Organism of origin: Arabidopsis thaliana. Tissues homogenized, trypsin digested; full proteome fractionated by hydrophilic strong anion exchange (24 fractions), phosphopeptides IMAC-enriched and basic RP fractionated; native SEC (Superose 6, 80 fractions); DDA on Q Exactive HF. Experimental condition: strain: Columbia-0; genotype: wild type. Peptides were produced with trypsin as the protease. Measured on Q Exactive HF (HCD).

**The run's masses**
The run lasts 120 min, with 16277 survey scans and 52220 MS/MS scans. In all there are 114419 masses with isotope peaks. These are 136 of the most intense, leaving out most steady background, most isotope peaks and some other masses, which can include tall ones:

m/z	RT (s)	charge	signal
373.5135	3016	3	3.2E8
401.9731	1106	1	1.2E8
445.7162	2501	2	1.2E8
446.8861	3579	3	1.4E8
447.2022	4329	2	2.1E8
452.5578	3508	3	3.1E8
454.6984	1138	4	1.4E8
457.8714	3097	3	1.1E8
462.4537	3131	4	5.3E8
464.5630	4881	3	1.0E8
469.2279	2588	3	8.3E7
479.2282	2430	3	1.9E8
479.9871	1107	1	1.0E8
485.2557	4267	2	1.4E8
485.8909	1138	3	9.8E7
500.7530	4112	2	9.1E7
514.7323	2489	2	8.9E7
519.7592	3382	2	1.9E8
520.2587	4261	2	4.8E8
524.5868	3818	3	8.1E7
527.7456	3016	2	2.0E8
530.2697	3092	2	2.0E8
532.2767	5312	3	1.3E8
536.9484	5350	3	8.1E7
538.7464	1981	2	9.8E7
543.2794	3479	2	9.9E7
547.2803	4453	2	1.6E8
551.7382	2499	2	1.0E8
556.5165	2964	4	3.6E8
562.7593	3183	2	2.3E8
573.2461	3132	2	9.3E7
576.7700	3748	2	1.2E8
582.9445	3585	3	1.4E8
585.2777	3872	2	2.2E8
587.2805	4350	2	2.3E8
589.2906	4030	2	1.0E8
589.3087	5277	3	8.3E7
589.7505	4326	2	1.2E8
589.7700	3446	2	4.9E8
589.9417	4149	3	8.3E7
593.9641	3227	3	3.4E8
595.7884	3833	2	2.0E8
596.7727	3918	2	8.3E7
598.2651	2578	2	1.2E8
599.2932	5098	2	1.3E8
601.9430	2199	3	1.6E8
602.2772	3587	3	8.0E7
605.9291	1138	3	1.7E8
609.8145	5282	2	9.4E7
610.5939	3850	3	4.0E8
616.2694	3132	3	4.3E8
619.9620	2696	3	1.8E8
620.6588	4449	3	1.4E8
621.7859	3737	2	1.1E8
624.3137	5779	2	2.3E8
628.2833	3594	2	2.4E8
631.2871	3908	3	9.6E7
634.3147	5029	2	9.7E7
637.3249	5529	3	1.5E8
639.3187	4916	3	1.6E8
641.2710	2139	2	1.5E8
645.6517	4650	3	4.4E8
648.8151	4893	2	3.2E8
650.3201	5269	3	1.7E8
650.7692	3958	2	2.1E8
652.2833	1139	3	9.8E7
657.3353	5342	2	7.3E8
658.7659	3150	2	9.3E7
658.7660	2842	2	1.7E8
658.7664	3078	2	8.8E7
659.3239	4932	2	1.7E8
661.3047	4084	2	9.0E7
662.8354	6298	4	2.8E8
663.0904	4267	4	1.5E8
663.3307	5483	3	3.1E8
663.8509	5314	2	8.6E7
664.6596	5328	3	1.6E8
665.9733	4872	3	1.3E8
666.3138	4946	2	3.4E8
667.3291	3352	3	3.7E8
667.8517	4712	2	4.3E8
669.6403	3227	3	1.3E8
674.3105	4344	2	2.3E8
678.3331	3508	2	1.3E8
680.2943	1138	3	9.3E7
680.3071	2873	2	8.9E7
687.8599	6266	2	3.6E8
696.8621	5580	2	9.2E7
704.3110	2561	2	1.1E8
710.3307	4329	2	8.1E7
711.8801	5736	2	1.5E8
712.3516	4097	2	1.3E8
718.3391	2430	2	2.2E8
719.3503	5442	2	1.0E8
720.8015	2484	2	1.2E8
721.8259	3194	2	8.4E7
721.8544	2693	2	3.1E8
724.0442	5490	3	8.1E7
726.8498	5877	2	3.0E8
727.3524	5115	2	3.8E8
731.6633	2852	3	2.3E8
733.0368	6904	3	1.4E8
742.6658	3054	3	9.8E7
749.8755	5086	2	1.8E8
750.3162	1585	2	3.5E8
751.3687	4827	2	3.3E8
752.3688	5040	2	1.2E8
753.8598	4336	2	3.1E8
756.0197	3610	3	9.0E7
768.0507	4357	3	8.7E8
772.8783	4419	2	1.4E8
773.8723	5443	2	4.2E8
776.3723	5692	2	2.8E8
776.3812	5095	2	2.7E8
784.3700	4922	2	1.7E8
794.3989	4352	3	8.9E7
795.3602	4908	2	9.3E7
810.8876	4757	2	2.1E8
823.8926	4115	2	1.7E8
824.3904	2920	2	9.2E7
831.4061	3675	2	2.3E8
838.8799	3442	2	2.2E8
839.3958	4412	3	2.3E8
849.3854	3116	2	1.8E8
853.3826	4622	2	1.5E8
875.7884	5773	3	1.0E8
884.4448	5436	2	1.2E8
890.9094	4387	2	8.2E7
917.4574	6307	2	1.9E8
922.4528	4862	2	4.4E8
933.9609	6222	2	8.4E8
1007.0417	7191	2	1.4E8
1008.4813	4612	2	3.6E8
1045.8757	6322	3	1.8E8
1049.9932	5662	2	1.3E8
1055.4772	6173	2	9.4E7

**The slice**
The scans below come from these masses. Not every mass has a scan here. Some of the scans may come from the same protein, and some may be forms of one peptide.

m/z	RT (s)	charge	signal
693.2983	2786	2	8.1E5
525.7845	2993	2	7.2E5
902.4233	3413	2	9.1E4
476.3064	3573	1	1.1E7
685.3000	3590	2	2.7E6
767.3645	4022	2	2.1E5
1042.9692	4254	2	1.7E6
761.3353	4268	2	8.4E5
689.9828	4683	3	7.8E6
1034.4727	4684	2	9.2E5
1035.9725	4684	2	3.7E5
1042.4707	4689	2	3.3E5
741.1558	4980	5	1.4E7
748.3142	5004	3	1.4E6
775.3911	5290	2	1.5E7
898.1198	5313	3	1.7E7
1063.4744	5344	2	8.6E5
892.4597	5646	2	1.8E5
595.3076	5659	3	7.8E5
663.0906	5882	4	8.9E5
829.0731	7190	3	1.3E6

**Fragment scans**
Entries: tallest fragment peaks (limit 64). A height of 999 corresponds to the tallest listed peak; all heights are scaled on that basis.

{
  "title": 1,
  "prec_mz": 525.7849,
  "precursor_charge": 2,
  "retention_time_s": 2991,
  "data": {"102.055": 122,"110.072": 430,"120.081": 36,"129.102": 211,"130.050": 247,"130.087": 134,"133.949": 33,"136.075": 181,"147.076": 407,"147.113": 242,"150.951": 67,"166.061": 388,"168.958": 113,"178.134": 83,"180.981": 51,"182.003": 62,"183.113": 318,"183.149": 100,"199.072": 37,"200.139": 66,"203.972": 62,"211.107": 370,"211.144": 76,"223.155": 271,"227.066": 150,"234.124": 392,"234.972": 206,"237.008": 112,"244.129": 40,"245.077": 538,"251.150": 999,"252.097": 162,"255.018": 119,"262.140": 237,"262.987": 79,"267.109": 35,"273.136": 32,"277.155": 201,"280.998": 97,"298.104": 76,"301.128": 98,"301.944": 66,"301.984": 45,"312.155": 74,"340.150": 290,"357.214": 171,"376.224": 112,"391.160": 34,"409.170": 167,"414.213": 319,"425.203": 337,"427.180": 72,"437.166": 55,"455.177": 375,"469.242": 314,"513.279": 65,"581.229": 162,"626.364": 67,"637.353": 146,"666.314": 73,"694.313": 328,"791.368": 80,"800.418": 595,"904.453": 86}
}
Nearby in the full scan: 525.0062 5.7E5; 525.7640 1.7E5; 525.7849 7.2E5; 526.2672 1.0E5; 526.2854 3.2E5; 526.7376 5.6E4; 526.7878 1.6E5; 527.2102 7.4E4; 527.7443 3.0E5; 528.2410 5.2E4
ID: LHYIVYDK [99%]
From: Gb|AAD20392.1 (Q9FGE0)
Peak labels:
147.11: y1
262.14: y2
425.20: y3
637.35: y5
800.42: y6
469.24: y7 2+
251.15: b2
414.21: b3
626.36: b5
904.45: b7
129.10: y1-H2O
130.09: y1-NH3
244.13: y2-H2O
223.16: a2
376.22: int. YIV
513.28: int. HYIV
110.07: H immonium
136.08: Y immonium
Another precursor seems to contribute: HEAENLPIQ, 2+, precursor 525.77. Ions: y1 147.08, b2 267.11, y3 357.21, b5 581.23, b6 694.31, b7 791.37

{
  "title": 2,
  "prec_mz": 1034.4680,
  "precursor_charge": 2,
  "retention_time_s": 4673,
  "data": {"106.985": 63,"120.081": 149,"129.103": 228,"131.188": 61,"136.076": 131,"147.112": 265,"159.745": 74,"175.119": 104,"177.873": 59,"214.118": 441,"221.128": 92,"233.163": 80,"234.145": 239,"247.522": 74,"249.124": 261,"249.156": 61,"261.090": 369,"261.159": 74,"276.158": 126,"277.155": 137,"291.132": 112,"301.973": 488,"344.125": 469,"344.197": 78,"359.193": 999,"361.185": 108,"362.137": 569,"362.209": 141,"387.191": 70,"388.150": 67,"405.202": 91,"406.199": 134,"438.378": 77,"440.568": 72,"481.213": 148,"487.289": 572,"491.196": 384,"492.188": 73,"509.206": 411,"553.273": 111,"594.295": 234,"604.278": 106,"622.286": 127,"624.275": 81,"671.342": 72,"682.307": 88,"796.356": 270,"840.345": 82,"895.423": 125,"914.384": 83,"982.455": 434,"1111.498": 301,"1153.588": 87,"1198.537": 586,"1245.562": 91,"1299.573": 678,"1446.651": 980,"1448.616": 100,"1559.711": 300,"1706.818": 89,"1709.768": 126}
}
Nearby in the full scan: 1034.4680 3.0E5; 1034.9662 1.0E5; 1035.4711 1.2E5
ID: METFLFTSESVNEGHPDK [99%]
From: S-adenosylmethionine synthase 3 (METK3, Q9SJL8) (or a close relative)
Peak labels:
147.11: y1
359.19: y3
553.27: y5
682.31: y6
796.36: y7
895.42: y8
982.46: y9
1111.50: y10
1198.54: y11
1299.57: y12
1446.65: y13
1559.71: y14
1706.82: y15
261.09: b2
362.14: b3
509.21: b4
622.29: b5
1709.77: b15
129.10: y1-H2O
344.13: b3-H2O
491.20: b4-H2O
604.28: b5-H2O
481.21: a4
594.30: a5
214.12: int. VN
221.13: int. TF-CO
233.16: int. FL-CO
249.12: int. TF
261.16: int. FL
344.20: int. TFL-H2O
362.21: int. TFL
120.08: F immonium

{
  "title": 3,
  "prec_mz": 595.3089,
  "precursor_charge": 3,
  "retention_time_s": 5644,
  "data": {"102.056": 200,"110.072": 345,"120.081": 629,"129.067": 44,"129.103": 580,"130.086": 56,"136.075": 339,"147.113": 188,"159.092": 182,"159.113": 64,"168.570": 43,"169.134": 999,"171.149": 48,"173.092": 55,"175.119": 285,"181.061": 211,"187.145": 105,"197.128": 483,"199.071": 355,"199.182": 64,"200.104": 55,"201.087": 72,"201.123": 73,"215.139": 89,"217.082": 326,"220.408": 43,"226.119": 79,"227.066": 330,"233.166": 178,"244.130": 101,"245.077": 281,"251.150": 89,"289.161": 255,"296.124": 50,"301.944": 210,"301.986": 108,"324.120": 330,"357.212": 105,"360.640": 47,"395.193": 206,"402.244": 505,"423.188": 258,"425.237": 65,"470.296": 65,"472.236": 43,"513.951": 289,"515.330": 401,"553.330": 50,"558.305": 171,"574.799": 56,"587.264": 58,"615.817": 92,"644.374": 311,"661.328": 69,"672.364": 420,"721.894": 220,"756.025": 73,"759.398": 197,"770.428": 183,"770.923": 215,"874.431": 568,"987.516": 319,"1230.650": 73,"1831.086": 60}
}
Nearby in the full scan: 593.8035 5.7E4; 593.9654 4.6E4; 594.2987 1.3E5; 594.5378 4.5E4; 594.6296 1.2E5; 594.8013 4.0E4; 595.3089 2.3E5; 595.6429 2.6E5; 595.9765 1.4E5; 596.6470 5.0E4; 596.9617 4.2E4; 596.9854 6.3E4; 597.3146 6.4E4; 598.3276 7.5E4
ID: EDPVLDKIDDELLNR [99%]
From: Beta-glucuronosyltransferase GlcAT14A (GLCAT14A, Q9FLD7)
Peak labels:
175.12: y1
289.16: y2
402.24: y3
515.33: y4
644.37: y5
759.40: y6
874.43: y7
987.52: y8
558.31: y9 2+
1230.65: y10
615.82: y10 2+
672.36: y11 2+
721.89: y12 2+
770.43: y13 2+
513.95: y13 3+
245.08: b2
227.07: b2-H2O
324.12: b3-H2O
423.19: b4-H2O
102.06: a1
217.08: a2
169.13: int. PV-CO
197.13: int. PV
244.13: int. DK
357.21: int. LDK
425.24: int. DPVL
470.30: int. LDKI
770.92: y13 2+ isotope

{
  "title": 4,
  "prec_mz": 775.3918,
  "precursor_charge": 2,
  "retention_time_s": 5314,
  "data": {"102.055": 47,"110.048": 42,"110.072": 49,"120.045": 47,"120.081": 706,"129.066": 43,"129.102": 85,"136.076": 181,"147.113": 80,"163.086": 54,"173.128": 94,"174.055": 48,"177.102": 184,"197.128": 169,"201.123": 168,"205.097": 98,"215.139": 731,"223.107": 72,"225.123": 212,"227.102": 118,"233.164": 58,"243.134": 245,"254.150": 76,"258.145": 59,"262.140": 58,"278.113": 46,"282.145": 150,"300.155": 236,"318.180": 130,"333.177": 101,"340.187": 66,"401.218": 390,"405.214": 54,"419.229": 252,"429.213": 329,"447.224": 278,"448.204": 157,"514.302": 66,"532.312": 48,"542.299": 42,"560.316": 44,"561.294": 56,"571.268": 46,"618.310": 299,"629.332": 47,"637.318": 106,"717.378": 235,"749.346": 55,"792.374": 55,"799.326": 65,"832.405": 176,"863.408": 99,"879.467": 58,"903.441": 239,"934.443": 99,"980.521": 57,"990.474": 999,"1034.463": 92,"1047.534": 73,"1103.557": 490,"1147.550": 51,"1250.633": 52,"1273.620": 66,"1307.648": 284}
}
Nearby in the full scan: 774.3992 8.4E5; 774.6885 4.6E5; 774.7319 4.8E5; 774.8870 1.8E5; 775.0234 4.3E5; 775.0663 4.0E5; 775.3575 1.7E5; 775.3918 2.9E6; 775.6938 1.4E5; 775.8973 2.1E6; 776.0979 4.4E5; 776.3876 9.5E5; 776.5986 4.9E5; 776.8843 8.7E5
ID: EIGFISADVGLDADK [99%]
From: S-adenosylmethionine synthase 3 (METK3, Q9SJL8)
Peak labels:
147.11: y1
262.14: y2
333.18: y3
448.20: y4
561.29: y5
618.31: y6
717.38: y7
832.41: y8
903.44: y9
990.47: y10
1103.56: y11
1250.63: y12
1307.65: y13
243.13: b2
300.16: b3
447.22: b4
129.10: y1-H2O
225.12: b2-H2O
282.15: b3-H2O
429.21: b4-H2O
542.30: b5-H2O
629.33: b6-H2O
102.06: a1
215.14: a2
419.23: a4
173.13: int. IS-CO
177.10: int. GF-CO
201.12: int. IS
205.10: int. GF
318.18: int. IGF
405.21: int. GFIS
120.08: F immonium

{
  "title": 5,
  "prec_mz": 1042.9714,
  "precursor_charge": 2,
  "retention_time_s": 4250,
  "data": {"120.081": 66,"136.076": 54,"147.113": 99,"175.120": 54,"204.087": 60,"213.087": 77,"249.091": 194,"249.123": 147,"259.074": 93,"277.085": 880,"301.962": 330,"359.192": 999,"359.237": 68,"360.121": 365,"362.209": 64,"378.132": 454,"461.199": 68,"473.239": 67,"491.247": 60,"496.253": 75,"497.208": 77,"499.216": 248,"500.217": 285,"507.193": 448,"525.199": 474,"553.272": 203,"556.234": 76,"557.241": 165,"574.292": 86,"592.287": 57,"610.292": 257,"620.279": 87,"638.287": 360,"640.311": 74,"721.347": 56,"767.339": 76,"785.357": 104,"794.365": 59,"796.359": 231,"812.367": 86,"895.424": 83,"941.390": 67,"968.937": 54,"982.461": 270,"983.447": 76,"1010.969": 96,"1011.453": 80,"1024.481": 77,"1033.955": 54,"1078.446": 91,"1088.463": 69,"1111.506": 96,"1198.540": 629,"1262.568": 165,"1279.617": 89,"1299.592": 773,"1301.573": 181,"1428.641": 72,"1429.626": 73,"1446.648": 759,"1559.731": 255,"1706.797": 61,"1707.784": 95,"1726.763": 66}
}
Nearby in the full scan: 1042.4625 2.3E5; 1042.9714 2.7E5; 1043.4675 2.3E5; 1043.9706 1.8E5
ID: M(+15.99)ETFLFTSESVNEGHPDK as its M+1 isotope [99%]
From: S-adenosylmethionine synthase 3 (METK3, Q9SJL8) (or a close relative)
Peak labels:
147.11: y1
359.19: y3
496.25: y4
553.27: y5
796.36: y7
895.42: y8
982.46: y9
1111.51: y10
1198.54: y11
1299.59: y12
1446.65: y13
1559.73: y14
1706.80: y15
968.94: y17 2+
277.09: b2
378.13: b3
525.20: b4
638.29: b5
785.36: b6
1428.64: y13-H2O
1429.63: y13-NH3
213.09: b2-CH4SO
259.07: b2-H2O
360.12: b3-H2O
461.20: b4-CH4SO
507.19: b4-H2O
620.28: b5-H2O
767.34: b6-H2O
249.09: a2
497.21: a4
610.29: a5
1033.96: precursor-NH3 2+
249.12: int. TF
362.21: int. TFL
491.25: int. ETFL
120.08: F immonium

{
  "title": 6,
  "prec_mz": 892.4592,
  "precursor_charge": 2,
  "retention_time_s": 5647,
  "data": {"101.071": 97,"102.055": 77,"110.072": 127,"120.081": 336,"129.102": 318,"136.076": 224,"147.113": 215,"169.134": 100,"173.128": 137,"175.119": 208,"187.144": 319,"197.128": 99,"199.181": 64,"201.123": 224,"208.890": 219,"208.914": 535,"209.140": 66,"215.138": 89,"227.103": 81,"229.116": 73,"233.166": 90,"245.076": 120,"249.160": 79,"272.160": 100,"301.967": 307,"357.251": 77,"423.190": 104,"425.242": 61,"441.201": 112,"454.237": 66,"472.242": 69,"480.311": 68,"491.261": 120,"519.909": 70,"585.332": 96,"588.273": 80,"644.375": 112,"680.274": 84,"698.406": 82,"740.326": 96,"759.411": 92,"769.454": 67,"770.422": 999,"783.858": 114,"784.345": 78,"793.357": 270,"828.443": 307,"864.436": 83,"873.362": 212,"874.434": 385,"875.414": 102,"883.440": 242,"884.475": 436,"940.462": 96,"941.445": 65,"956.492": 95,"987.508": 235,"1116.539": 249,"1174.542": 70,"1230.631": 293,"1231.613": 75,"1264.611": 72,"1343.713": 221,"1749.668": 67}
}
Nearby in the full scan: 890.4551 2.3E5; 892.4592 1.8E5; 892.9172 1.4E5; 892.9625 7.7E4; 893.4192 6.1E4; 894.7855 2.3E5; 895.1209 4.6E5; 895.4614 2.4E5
The same neutral mass as scan 3, in a different charge state and at about the same time. Shared peaks include that scan's b2, y1, y5, y6, y7, y8, y10 and y13 2+.
ID: EDPVLDKIDDELLNR [99%]
From: Beta-glucuronosyltransferase GlcAT14A (GLCAT14A, Q9FLD7)
Peak labels:
175.12: y1
644.38: y5
759.41: y6
874.43: y7
987.51: y8
1230.63: y10
1343.71: y11
770.42: y13 2+
245.08: b2
441.20: b4
423.19: b4-H2O
102.06: a1
883.44: precursor-H2O 2+
425.24: int. DPVL
472.24: int. DKID

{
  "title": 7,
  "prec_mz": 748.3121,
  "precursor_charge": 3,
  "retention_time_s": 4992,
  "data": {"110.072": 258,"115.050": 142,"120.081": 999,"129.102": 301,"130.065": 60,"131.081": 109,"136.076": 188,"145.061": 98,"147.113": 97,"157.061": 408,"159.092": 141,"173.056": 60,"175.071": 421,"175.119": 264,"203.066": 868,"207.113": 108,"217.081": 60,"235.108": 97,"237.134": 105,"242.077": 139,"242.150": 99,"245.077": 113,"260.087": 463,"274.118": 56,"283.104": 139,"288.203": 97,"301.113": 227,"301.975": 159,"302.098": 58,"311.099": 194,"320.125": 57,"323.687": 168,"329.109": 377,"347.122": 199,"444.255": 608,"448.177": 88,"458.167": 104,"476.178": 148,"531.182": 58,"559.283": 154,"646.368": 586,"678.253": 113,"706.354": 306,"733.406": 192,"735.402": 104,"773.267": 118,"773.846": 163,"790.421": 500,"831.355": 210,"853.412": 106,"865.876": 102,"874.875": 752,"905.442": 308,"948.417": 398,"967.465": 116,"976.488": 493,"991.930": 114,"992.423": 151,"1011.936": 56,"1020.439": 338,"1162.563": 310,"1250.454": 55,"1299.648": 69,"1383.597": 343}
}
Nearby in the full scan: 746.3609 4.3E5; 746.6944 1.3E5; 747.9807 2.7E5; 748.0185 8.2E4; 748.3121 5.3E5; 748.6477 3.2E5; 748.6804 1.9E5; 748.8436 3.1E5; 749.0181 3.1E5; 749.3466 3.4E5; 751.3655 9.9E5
ID: SDGSFSDSC(+57.02)HWADGSPFNLR as its M+1 isotope [99%]
From: Uncharacterized protein At2g25800 (At2g25800, O82317)
Peak labels:
175.12: y1
288.20: y2
646.37: y5
323.69: y5 2+
733.41: y6
790.42: y7
905.44: y8
976.49: y9
1162.56: y10
1299.65: y11
773.85: y13 2+
831.36: y14 2+
874.88: y15 2+
948.42: y16 2+
991.93: y17 2+
1020.44: y18 2+
203.07: b2
260.09: b3
347.12: b4
865.88: y15-H2O 2+
1011.94: y18-NH3 2+
242.08: b3-H2O
329.11: b4-H2O
476.18: b5-H2O
175.07: a2
145.06: int. GS
173.06: int. DG
207.11: int. SF-CO
235.11: int. SF
110.07: H immonium
120.08: F immonium
159.09: W immonium
992.42: y17 2+ isotope

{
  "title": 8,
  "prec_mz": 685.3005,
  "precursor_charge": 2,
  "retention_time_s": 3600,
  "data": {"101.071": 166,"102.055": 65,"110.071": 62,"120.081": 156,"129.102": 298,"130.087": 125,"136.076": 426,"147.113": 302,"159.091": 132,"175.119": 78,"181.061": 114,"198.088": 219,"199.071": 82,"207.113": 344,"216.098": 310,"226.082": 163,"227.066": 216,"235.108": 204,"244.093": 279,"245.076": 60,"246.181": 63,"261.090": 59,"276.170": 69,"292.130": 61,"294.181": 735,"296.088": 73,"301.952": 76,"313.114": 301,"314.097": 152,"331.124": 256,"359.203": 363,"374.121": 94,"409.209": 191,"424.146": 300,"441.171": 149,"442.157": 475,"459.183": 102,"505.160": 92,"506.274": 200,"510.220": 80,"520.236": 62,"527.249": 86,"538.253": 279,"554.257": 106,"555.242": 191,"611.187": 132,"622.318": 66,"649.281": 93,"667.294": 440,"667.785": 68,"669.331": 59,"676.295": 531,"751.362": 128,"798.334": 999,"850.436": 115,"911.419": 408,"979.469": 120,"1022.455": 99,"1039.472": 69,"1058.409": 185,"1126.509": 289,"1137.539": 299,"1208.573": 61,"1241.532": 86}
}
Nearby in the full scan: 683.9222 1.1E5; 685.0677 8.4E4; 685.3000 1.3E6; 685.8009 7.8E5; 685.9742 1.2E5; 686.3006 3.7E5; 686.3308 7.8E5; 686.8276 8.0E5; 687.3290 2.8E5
ID: QDSQIMEEDFK [99%]
From: Uncharacterized protein At2g25800 (At2g25800, O82317)
Peak labels:
147.11: y1
294.18: y2
409.21: y3
538.25: y4
667.29: y5
798.33: y6
911.42: y7
1039.47: y8
520.24: y8 2+
1126.51: y9
1241.53: y10
244.09: b2
331.12: b3
459.18: b4
129.10: y1-H2O
130.09: y1-NH3
276.17: y2-H2O
649.28: y5-H2O
1022.46: y8-NH3
226.08: b2-H2O
227.07: b2-NH3
313.11: b3-H2O
314.10: b3-NH3
441.17: b4-H2O
442.16: b4-NH3
554.26: b5-H2O
555.24: b5-NH3
1058.41: b9-H2O
101.07: a1
216.10: a2
676.30: precursor-H2O 2+
245.08: int. ED
261.09: int. ME
374.12: int. EED
505.16: int. MEED
102.06: E immonium
120.08: F immonium

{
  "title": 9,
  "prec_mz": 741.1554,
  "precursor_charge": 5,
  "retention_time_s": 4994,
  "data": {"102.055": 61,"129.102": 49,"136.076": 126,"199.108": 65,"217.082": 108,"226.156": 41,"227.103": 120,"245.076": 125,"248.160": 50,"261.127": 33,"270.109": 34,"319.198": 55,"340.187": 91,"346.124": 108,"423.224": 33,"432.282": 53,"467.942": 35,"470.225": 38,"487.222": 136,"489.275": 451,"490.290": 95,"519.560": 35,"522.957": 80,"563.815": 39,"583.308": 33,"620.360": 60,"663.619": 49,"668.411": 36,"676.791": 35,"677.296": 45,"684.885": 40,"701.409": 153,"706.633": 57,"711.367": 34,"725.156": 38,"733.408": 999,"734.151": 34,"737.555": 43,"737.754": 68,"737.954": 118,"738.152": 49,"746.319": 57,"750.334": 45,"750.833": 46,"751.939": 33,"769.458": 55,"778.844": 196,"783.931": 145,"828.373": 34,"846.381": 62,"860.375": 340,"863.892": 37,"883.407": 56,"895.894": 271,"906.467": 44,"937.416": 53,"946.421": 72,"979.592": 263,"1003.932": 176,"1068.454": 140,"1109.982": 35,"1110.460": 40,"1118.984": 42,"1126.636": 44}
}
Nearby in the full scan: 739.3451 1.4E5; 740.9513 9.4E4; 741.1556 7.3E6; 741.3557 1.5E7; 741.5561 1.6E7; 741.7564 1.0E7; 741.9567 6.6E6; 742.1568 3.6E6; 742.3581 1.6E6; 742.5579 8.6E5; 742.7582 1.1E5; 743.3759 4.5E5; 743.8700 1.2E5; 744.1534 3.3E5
ID: KPEDIGAGDQGHM(+15.99)FGYATDETPELM(+15.99)PLTHVLATK [75%]; something else [25%]
From: S-adenosylmethionine synthase 3 (METK3, Q9SJL8), if the peptide is right
Peak labels:
248.16: y2
319.20: y3
432.28: y4
668.41: y6
769.46: y7
979.59: y9
1126.64: y10
563.82: y10 2+
620.36: y11 2+
684.89: y12 2+
733.41: y13 2+
489.28: y13 3+
783.93: y14 2+
522.96: y14 3+
226.16: b2
470.23: b4
583.31: b5
711.37: b7
750.33: b14 2+
778.84: b15 2+
519.56: b15 3+
860.38: b16 2+
895.89: b17 2+
946.42: b18 2+
1003.93: b19 2+
1068.45: b20 2+
1118.98: b21 2+
746.32: b21 3+
129.10: y1-H2O
701.41: y13-CH4SO 2+
227.10: b4-NH3 2+
937.42: b18-H2O 2+
1109.98: b21-H2O 2+
1110.46: b21-NH3 2+
737.56: precursor-H2O 5+
737.75: precursor-NH3 5+
199.11: int. TP
217.08: int. TD
245.08: int. ED
261.13: int. LM(+15.99)
340.19: int. PEL
346.12: int. TDE
487.22: int. PELM(+15.99)
102.06: E immonium
136.08: Y immonium
737.95: precursor-NH3 5+ isotope
738.15: precursor-NH3 5+ 2nd isotope
750.83: b14 2+ isotope

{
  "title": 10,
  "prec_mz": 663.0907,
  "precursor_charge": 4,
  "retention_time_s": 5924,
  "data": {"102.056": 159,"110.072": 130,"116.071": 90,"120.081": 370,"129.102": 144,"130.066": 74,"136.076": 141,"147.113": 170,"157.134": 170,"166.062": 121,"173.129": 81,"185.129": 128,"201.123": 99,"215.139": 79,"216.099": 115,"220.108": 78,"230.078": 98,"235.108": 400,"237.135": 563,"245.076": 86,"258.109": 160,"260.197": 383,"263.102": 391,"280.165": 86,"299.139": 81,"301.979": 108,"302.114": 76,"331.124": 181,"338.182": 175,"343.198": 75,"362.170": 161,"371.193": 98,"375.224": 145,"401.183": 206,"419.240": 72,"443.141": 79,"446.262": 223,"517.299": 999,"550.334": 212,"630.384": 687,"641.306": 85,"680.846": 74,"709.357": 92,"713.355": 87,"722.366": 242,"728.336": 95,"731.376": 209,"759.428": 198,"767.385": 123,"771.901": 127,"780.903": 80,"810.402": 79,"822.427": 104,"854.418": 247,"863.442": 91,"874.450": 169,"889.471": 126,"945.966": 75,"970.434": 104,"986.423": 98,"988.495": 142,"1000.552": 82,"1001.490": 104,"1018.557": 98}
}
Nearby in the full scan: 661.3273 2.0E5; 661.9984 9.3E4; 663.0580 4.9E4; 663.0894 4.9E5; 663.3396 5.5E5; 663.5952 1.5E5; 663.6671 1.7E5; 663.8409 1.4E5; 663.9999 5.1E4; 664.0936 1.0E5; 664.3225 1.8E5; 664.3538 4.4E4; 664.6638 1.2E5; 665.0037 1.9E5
ID: VHTVLISTQHDETVTNDEIAADLK [99%]
From: S-adenosylmethionine synthase 3 (METK3, Q9SJL8) (or a close relative)
Peak labels:
147.11: y1
260.20: y2
375.22: y3
446.26: y4
517.30: y5
630.38: y6
759.43: y7
874.45: y8
988.50: y9
237.14: b2
338.18: b3
550.33: b5
680.85: b12 2+
731.38: b13 2+
780.90: b14 2+
945.97: b17 2+
129.10: y1-H2O
419.24: b4-H2O
722.37: b13-H2O 2+
771.90: b14-H2O 2+
822.43: b15-H2O 2+
1001.49: b18-H2O 2+
157.13: int. IA-CO
173.13: int. TV-CO
185.13: int. IA
201.12: int. TV
216.10: int. TN
230.08: int. ND
245.08: int. DE
258.11: int. AAD
331.12: int. TND
371.19: int. IAAD
102.06: E immonium
110.07: H immonium

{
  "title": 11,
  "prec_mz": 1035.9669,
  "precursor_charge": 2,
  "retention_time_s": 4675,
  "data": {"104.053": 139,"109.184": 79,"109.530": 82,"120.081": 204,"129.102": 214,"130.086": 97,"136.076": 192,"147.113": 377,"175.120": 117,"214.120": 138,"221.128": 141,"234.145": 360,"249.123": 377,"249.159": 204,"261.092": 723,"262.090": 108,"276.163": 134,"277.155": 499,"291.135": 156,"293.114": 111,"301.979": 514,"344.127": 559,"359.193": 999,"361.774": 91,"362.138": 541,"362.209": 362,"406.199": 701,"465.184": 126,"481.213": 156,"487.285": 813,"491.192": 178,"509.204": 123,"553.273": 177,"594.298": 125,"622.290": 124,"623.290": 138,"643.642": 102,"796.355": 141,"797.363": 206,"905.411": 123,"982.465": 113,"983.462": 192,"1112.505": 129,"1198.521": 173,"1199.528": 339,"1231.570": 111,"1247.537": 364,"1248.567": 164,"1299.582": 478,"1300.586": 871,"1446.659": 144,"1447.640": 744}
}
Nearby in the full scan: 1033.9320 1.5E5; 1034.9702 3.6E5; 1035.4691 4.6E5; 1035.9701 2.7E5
ID: METFLFTSESVNEGHPDK as its M+3 isotope [80%]; METFLFTSESVN(+0.98)EGHPDK as its M+2 isotope [5%]
From: S-adenosylmethionine synthase 3 (METK3, Q9SJL8) (or a close relative)
Peak labels, assuming the first:
147.11: y1
359.19: y3
553.27: y5
796.36: y7
982.47: y9
1198.52: y11
1299.58: y12
1446.66: y13
261.09: b2
362.14: b3
509.20: b4
622.29: b5
129.10: y1-H2O
130.09: y1-NH3
344.13: b3-H2O
491.19: b4-H2O
481.21: a4
594.30: a5
362.21: int. TFL
104.05: M immonium
120.08: F immonium
623.29: b5 isotope
797.36: y7 isotope
983.46: y9 isotope
1199.53: y11 isotope
1300.59: y12 isotope

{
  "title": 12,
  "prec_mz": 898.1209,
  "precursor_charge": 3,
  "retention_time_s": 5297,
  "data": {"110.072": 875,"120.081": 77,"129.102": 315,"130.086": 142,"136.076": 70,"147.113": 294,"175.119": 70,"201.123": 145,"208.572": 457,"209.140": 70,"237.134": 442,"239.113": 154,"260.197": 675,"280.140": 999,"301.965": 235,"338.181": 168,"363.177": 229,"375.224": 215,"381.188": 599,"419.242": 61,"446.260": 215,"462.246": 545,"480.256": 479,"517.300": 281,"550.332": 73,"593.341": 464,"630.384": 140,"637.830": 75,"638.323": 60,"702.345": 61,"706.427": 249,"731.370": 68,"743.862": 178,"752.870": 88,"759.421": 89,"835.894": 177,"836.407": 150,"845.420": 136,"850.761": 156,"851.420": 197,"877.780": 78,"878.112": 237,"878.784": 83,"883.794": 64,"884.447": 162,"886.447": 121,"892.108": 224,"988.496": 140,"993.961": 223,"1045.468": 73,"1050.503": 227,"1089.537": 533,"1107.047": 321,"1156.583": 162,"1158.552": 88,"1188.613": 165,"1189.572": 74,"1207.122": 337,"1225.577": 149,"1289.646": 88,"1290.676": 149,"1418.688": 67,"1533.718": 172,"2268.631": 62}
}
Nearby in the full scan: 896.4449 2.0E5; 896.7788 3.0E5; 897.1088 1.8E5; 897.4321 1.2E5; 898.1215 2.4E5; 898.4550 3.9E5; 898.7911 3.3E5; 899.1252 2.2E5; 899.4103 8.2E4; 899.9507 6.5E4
Against scan 10, the neutral mass is about 43.01 Da heavier. Shared peaks include scan 10's y1, y2, y3, y4, y5, y6, y7 and y9. Moved by the same mass, divided by the ion's charge: that scan's b2 to 280.14, b3 to 381.19, b5 to 593.34, b12 2+ to 702.35, b13 2+ to 752.87.
ID: (+43.01)-VHTVLISTQHDETVTNDEIAADLK [90%]
From: S-adenosylmethionine synthase 3 (METK3, Q9SJL8) (or a close relative)
Peak labels:
147.11: y1
260.20: y2
375.22: y3
446.26: y4
517.30: y5
630.38: y6
759.42: y7
988.50: y9
1089.54: y10
1188.61: y11
1289.65: y12
1418.69: y13
1533.72: y14
835.89: y15 2+
993.96: y18 2+
1050.50: y19 2+
1107.05: y20 2+
1156.58: y21 2+
1207.12: y22 2+
850.76: y23 3+
280.14: b2
381.19: b3
480.26: b4
593.34: b5
706.43: b6
637.83: b11 2+
702.35: b12 2+
752.87: b13 2+
129.10: y1-H2O
130.09: y1-NH3
363.18: b3-H2O
462.25: b4-H2O
743.86: b13-H2O 2+
892.11: precursor-H2O 3+
201.12: int. TV
239.11: int. HT
338.18: int. HTV
110.07: H immonium

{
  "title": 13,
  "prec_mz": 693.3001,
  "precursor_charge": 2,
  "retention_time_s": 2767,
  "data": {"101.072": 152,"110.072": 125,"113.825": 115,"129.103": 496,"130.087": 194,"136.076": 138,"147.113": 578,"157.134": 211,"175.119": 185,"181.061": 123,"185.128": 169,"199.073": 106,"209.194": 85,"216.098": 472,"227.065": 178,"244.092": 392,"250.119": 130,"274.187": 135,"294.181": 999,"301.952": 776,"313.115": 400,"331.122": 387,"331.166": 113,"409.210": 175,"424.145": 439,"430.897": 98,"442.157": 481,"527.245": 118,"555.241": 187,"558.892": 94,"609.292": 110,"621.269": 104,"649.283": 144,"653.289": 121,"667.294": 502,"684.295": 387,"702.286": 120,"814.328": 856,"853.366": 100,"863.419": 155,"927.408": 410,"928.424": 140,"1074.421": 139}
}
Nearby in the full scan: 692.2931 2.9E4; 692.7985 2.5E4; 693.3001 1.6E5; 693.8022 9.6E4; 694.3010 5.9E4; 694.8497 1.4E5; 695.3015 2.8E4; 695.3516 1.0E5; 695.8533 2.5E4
Relative to scan 8, the neutral mass is about 16.00 Da heavier. Shared peaks include that scan's b2, b3, y1, y2, y3 and y5. Moved by the same mass: that scan's y6 to 814.33, y7 to 927.41.
ID: QDSQIM(+15.99)EEDFK [99%]
From: Uncharacterized protein At2g25800 (At2g25800, O82317)
Peak labels:
147.11: y1
294.18: y2
409.21: y3
667.29: y5
814.33: y6
927.41: y7
244.09: b2
331.12: b3
129.10: y1-H2O
130.09: y1-NH3
649.28: y5-H2O
863.42: y7-CH4SO
227.07: b2-NH3
313.12: b3-H2O
442.16: b4-NH3
555.24: b5-NH3
101.07: a1
216.10: a2
684.30: precursor-H2O 2+

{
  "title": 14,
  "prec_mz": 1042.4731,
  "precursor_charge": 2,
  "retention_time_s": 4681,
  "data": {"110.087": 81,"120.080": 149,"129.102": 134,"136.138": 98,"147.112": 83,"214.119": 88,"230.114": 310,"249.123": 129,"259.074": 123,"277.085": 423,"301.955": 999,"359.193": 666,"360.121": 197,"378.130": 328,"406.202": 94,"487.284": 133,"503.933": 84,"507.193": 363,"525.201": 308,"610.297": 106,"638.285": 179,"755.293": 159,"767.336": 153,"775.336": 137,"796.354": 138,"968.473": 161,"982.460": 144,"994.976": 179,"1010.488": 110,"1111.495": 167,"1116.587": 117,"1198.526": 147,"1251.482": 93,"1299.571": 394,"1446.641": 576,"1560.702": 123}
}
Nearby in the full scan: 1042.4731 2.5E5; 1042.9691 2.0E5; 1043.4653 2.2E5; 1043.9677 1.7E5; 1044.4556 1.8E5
Compared with scan 2, the neutral mass is about 16.01 Da heavier. The peaks in common include scan 2's y1, y3, y7, y9, y10, y11, y12 and y13. Moved by the same mass: scan 2's b5 to 638.29.
ID: M(+15.99)ETFLFTSESVNEGHPDK [99%]
From: S-adenosylmethionine synthase 3 (METK3, Q9SJL8) (or a close relative)
Peak labels:
147.11: y1
359.19: y3
796.35: y7
982.46: y9
1111.50: y10
1198.53: y11
1299.57: y12
1446.64: y13
277.09: b2
378.13: b3
525.20: b4
638.29: b5
129.10: y1-H2O
259.07: b2-H2O
360.12: b3-H2O
507.19: b4-H2O
767.34: b6-H2O
214.12: int. VN
249.12: int. TF
120.08: F immonium

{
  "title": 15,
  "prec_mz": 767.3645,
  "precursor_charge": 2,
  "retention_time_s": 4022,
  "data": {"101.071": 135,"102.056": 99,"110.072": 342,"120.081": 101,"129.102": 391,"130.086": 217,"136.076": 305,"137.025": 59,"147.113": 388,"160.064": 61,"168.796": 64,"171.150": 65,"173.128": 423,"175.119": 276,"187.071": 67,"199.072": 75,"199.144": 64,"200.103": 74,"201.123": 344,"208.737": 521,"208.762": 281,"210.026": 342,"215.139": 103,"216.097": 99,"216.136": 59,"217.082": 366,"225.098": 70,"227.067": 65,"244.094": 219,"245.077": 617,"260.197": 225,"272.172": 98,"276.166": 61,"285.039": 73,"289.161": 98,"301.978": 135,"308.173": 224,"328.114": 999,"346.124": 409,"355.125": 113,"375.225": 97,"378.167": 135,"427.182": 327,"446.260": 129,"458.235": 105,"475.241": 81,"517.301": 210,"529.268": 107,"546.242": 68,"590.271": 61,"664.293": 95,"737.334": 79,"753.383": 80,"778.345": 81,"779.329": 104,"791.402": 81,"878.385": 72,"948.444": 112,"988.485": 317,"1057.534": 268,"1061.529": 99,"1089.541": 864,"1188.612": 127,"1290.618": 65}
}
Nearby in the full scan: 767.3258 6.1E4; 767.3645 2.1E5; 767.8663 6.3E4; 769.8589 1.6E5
Compared with scan 10, this peptide measures about 1115.62 Da lighter. Recurring here: scan 10's y1, y2, y3, y4, y5 and y9.
ID: DETVTNDEIAADLK [99%]
From: S-adenosylmethionine synthase 3 (METK3, Q9SJL8) (or a close relative)
Peak labels:
147.11: y1
260.20: y2
375.23: y3
446.26: y4
517.30: y5
988.49: y9
1089.54: y10
1188.61: y11
245.08: b2
346.12: b3
546.24: b5
129.10: y1-H2O
130.09: y1-NH3
227.07: b2-H2O
328.11: b3-H2O
427.18: b4-H2O
217.08: a2
173.13: int. TV-CO
187.07: int. AD
201.12: int. TV
216.10: int. TN
102.06: E immonium

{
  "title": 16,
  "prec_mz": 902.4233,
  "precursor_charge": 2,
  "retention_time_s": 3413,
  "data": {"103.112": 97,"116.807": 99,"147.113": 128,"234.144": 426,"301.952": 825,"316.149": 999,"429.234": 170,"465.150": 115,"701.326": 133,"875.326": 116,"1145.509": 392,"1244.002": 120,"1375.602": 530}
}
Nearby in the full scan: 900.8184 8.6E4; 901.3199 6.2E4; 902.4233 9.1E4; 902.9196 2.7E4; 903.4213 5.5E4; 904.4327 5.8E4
ID: SDLITESDLEHQSDSK [90%]
From: Uncharacterized protein At5g49945 (At5g49945, Q94CC0)
Peak labels:
147.11: y1
234.14: y2
701.33: y6
1145.51: y10
1375.60: y12
316.15: b3
429.23: b4

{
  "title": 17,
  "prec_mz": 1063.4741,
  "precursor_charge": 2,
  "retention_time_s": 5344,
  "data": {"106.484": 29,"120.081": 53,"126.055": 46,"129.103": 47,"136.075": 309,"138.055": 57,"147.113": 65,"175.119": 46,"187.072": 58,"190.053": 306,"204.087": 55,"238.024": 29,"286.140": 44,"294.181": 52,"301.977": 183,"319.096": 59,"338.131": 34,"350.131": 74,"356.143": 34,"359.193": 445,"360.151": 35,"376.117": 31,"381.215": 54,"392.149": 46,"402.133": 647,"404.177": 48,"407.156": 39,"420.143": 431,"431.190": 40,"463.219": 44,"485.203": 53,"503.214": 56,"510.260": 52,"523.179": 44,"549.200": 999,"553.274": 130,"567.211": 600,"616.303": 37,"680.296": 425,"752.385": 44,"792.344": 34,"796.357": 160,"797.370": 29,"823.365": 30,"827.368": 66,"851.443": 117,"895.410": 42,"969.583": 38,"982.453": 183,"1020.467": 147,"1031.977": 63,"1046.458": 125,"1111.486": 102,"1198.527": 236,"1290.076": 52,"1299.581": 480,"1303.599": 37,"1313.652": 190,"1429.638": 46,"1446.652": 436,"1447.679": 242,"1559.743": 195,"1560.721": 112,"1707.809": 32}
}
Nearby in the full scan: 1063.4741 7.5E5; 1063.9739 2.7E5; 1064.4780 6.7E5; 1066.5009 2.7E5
Relative to scan 14, this peptide measures about 42.00 Da heavier. Shared peaks include that scan's y1, y3, y7, y9, y11, y12 and y13. Moved by the same mass: scan 14's b2 to 319.10, b3 to 420.14, b4 to 567.21, b5 to 680.30.
ID: (+42.01)-M(+15.99)ETFLFTSESVNEGHPDK [99%]
From: S-adenosylmethionine synthase 3 (METK3, Q9SJL8) (or a close relative)
Peak labels:
147.11: y1
359.19: y3
553.27: y5
796.36: y7
982.45: y9
1198.53: y11
1299.58: y12
1446.65: y13
1559.74: y14
190.05: b1
319.10: b2
420.14: b3
567.21: b4
680.30: b5
827.37: b6
129.10: y1-H2O
1429.64: y13-NH3
356.14: b3-CH4SO
402.13: b3-H2O
503.21: b4-CH4SO
549.20: b4-H2O
392.15: a3
187.07: int. EG
120.08: F immonium

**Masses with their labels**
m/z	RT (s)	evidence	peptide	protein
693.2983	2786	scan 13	QDSQIM(+15.99)EEDFK	Uncharacterized protein At2g25800 (O82317)
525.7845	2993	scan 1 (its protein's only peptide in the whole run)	LHYIVYDK	Gb|AAD20392.1 (Q9FGE0) (rests on one peptide)
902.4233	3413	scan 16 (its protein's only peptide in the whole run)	SDLITESDLEHQSDSK	At5g49945 (rests on one peptide)
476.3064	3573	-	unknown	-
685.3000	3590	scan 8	QDSQIMEEDFK	Uncharacterized protein At2g25800 (O82317)
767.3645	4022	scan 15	DETVTNDEIAADLK	METK3 (or a close relative)
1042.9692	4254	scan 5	M(+15.99)ETFLFTSESVNEGHPDK as its M+1 isotope	METK3 (or a close relative)
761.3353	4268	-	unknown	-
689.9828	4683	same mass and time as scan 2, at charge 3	METFLFTSESVNEGHPDK	METK3 (or a close relative)
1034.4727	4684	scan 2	METFLFTSESVNEGHPDK	METK3 (or a close relative)
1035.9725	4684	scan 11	METFLFTSESVNEGHPDK as its M+3 isotope (uncertain)	METK3 (or a close relative)
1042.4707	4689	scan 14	M(+15.99)ETFLFTSESVNEGHPDK	METK3 (or a close relative)
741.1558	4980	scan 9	KPEDIGAGDQGHM(+15.99)FGYATDETPELM(+15.99)PLTHVLATK (uncertain)	METK3, if the peptide is right
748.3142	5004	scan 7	SDGSFSDSC(+57.02)HWADGSPFNLR as its M+1 isotope	Uncharacterized protein At2g25800 (O82317)
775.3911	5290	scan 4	EIGFISADVGLDADK	METK3
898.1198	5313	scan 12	(+43.01)-VHTVLISTQHDETVTNDEIAADLK	METK3 (or a close relative)
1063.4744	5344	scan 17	(+42.01)-M(+15.99)ETFLFTSESVNEGHPDK	METK3 (or a close relative)
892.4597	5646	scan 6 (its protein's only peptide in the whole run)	EDPVLDKIDDELLNR	GLCAT14A (rests on one peptide)
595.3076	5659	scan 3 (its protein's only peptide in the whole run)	EDPVLDKIDDELLNR	GLCAT14A (rests on one peptide)
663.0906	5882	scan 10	VHTVLISTQHDETVTNDEIAADLK	METK3 (or a close relative)
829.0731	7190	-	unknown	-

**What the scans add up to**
- Scans 2, 4, 5, 10, 11, 12, 14, 15 and 17: 4 peptides of S-adenosylmethionine synthase 3 (METK3, Q9SJL8). These scans cover residues 1-18, 75-89 and 188-211 of its 390 residues. 3 of the peptides could also come from a close relative. Scan 9 may belong here too.
- Scans 7, 8 and 13: 2 peptides of Uncharacterized protein At2g25800 (At2g25800, O82317). These scans cover residues 270-289 and 881-891 of its 993 residues.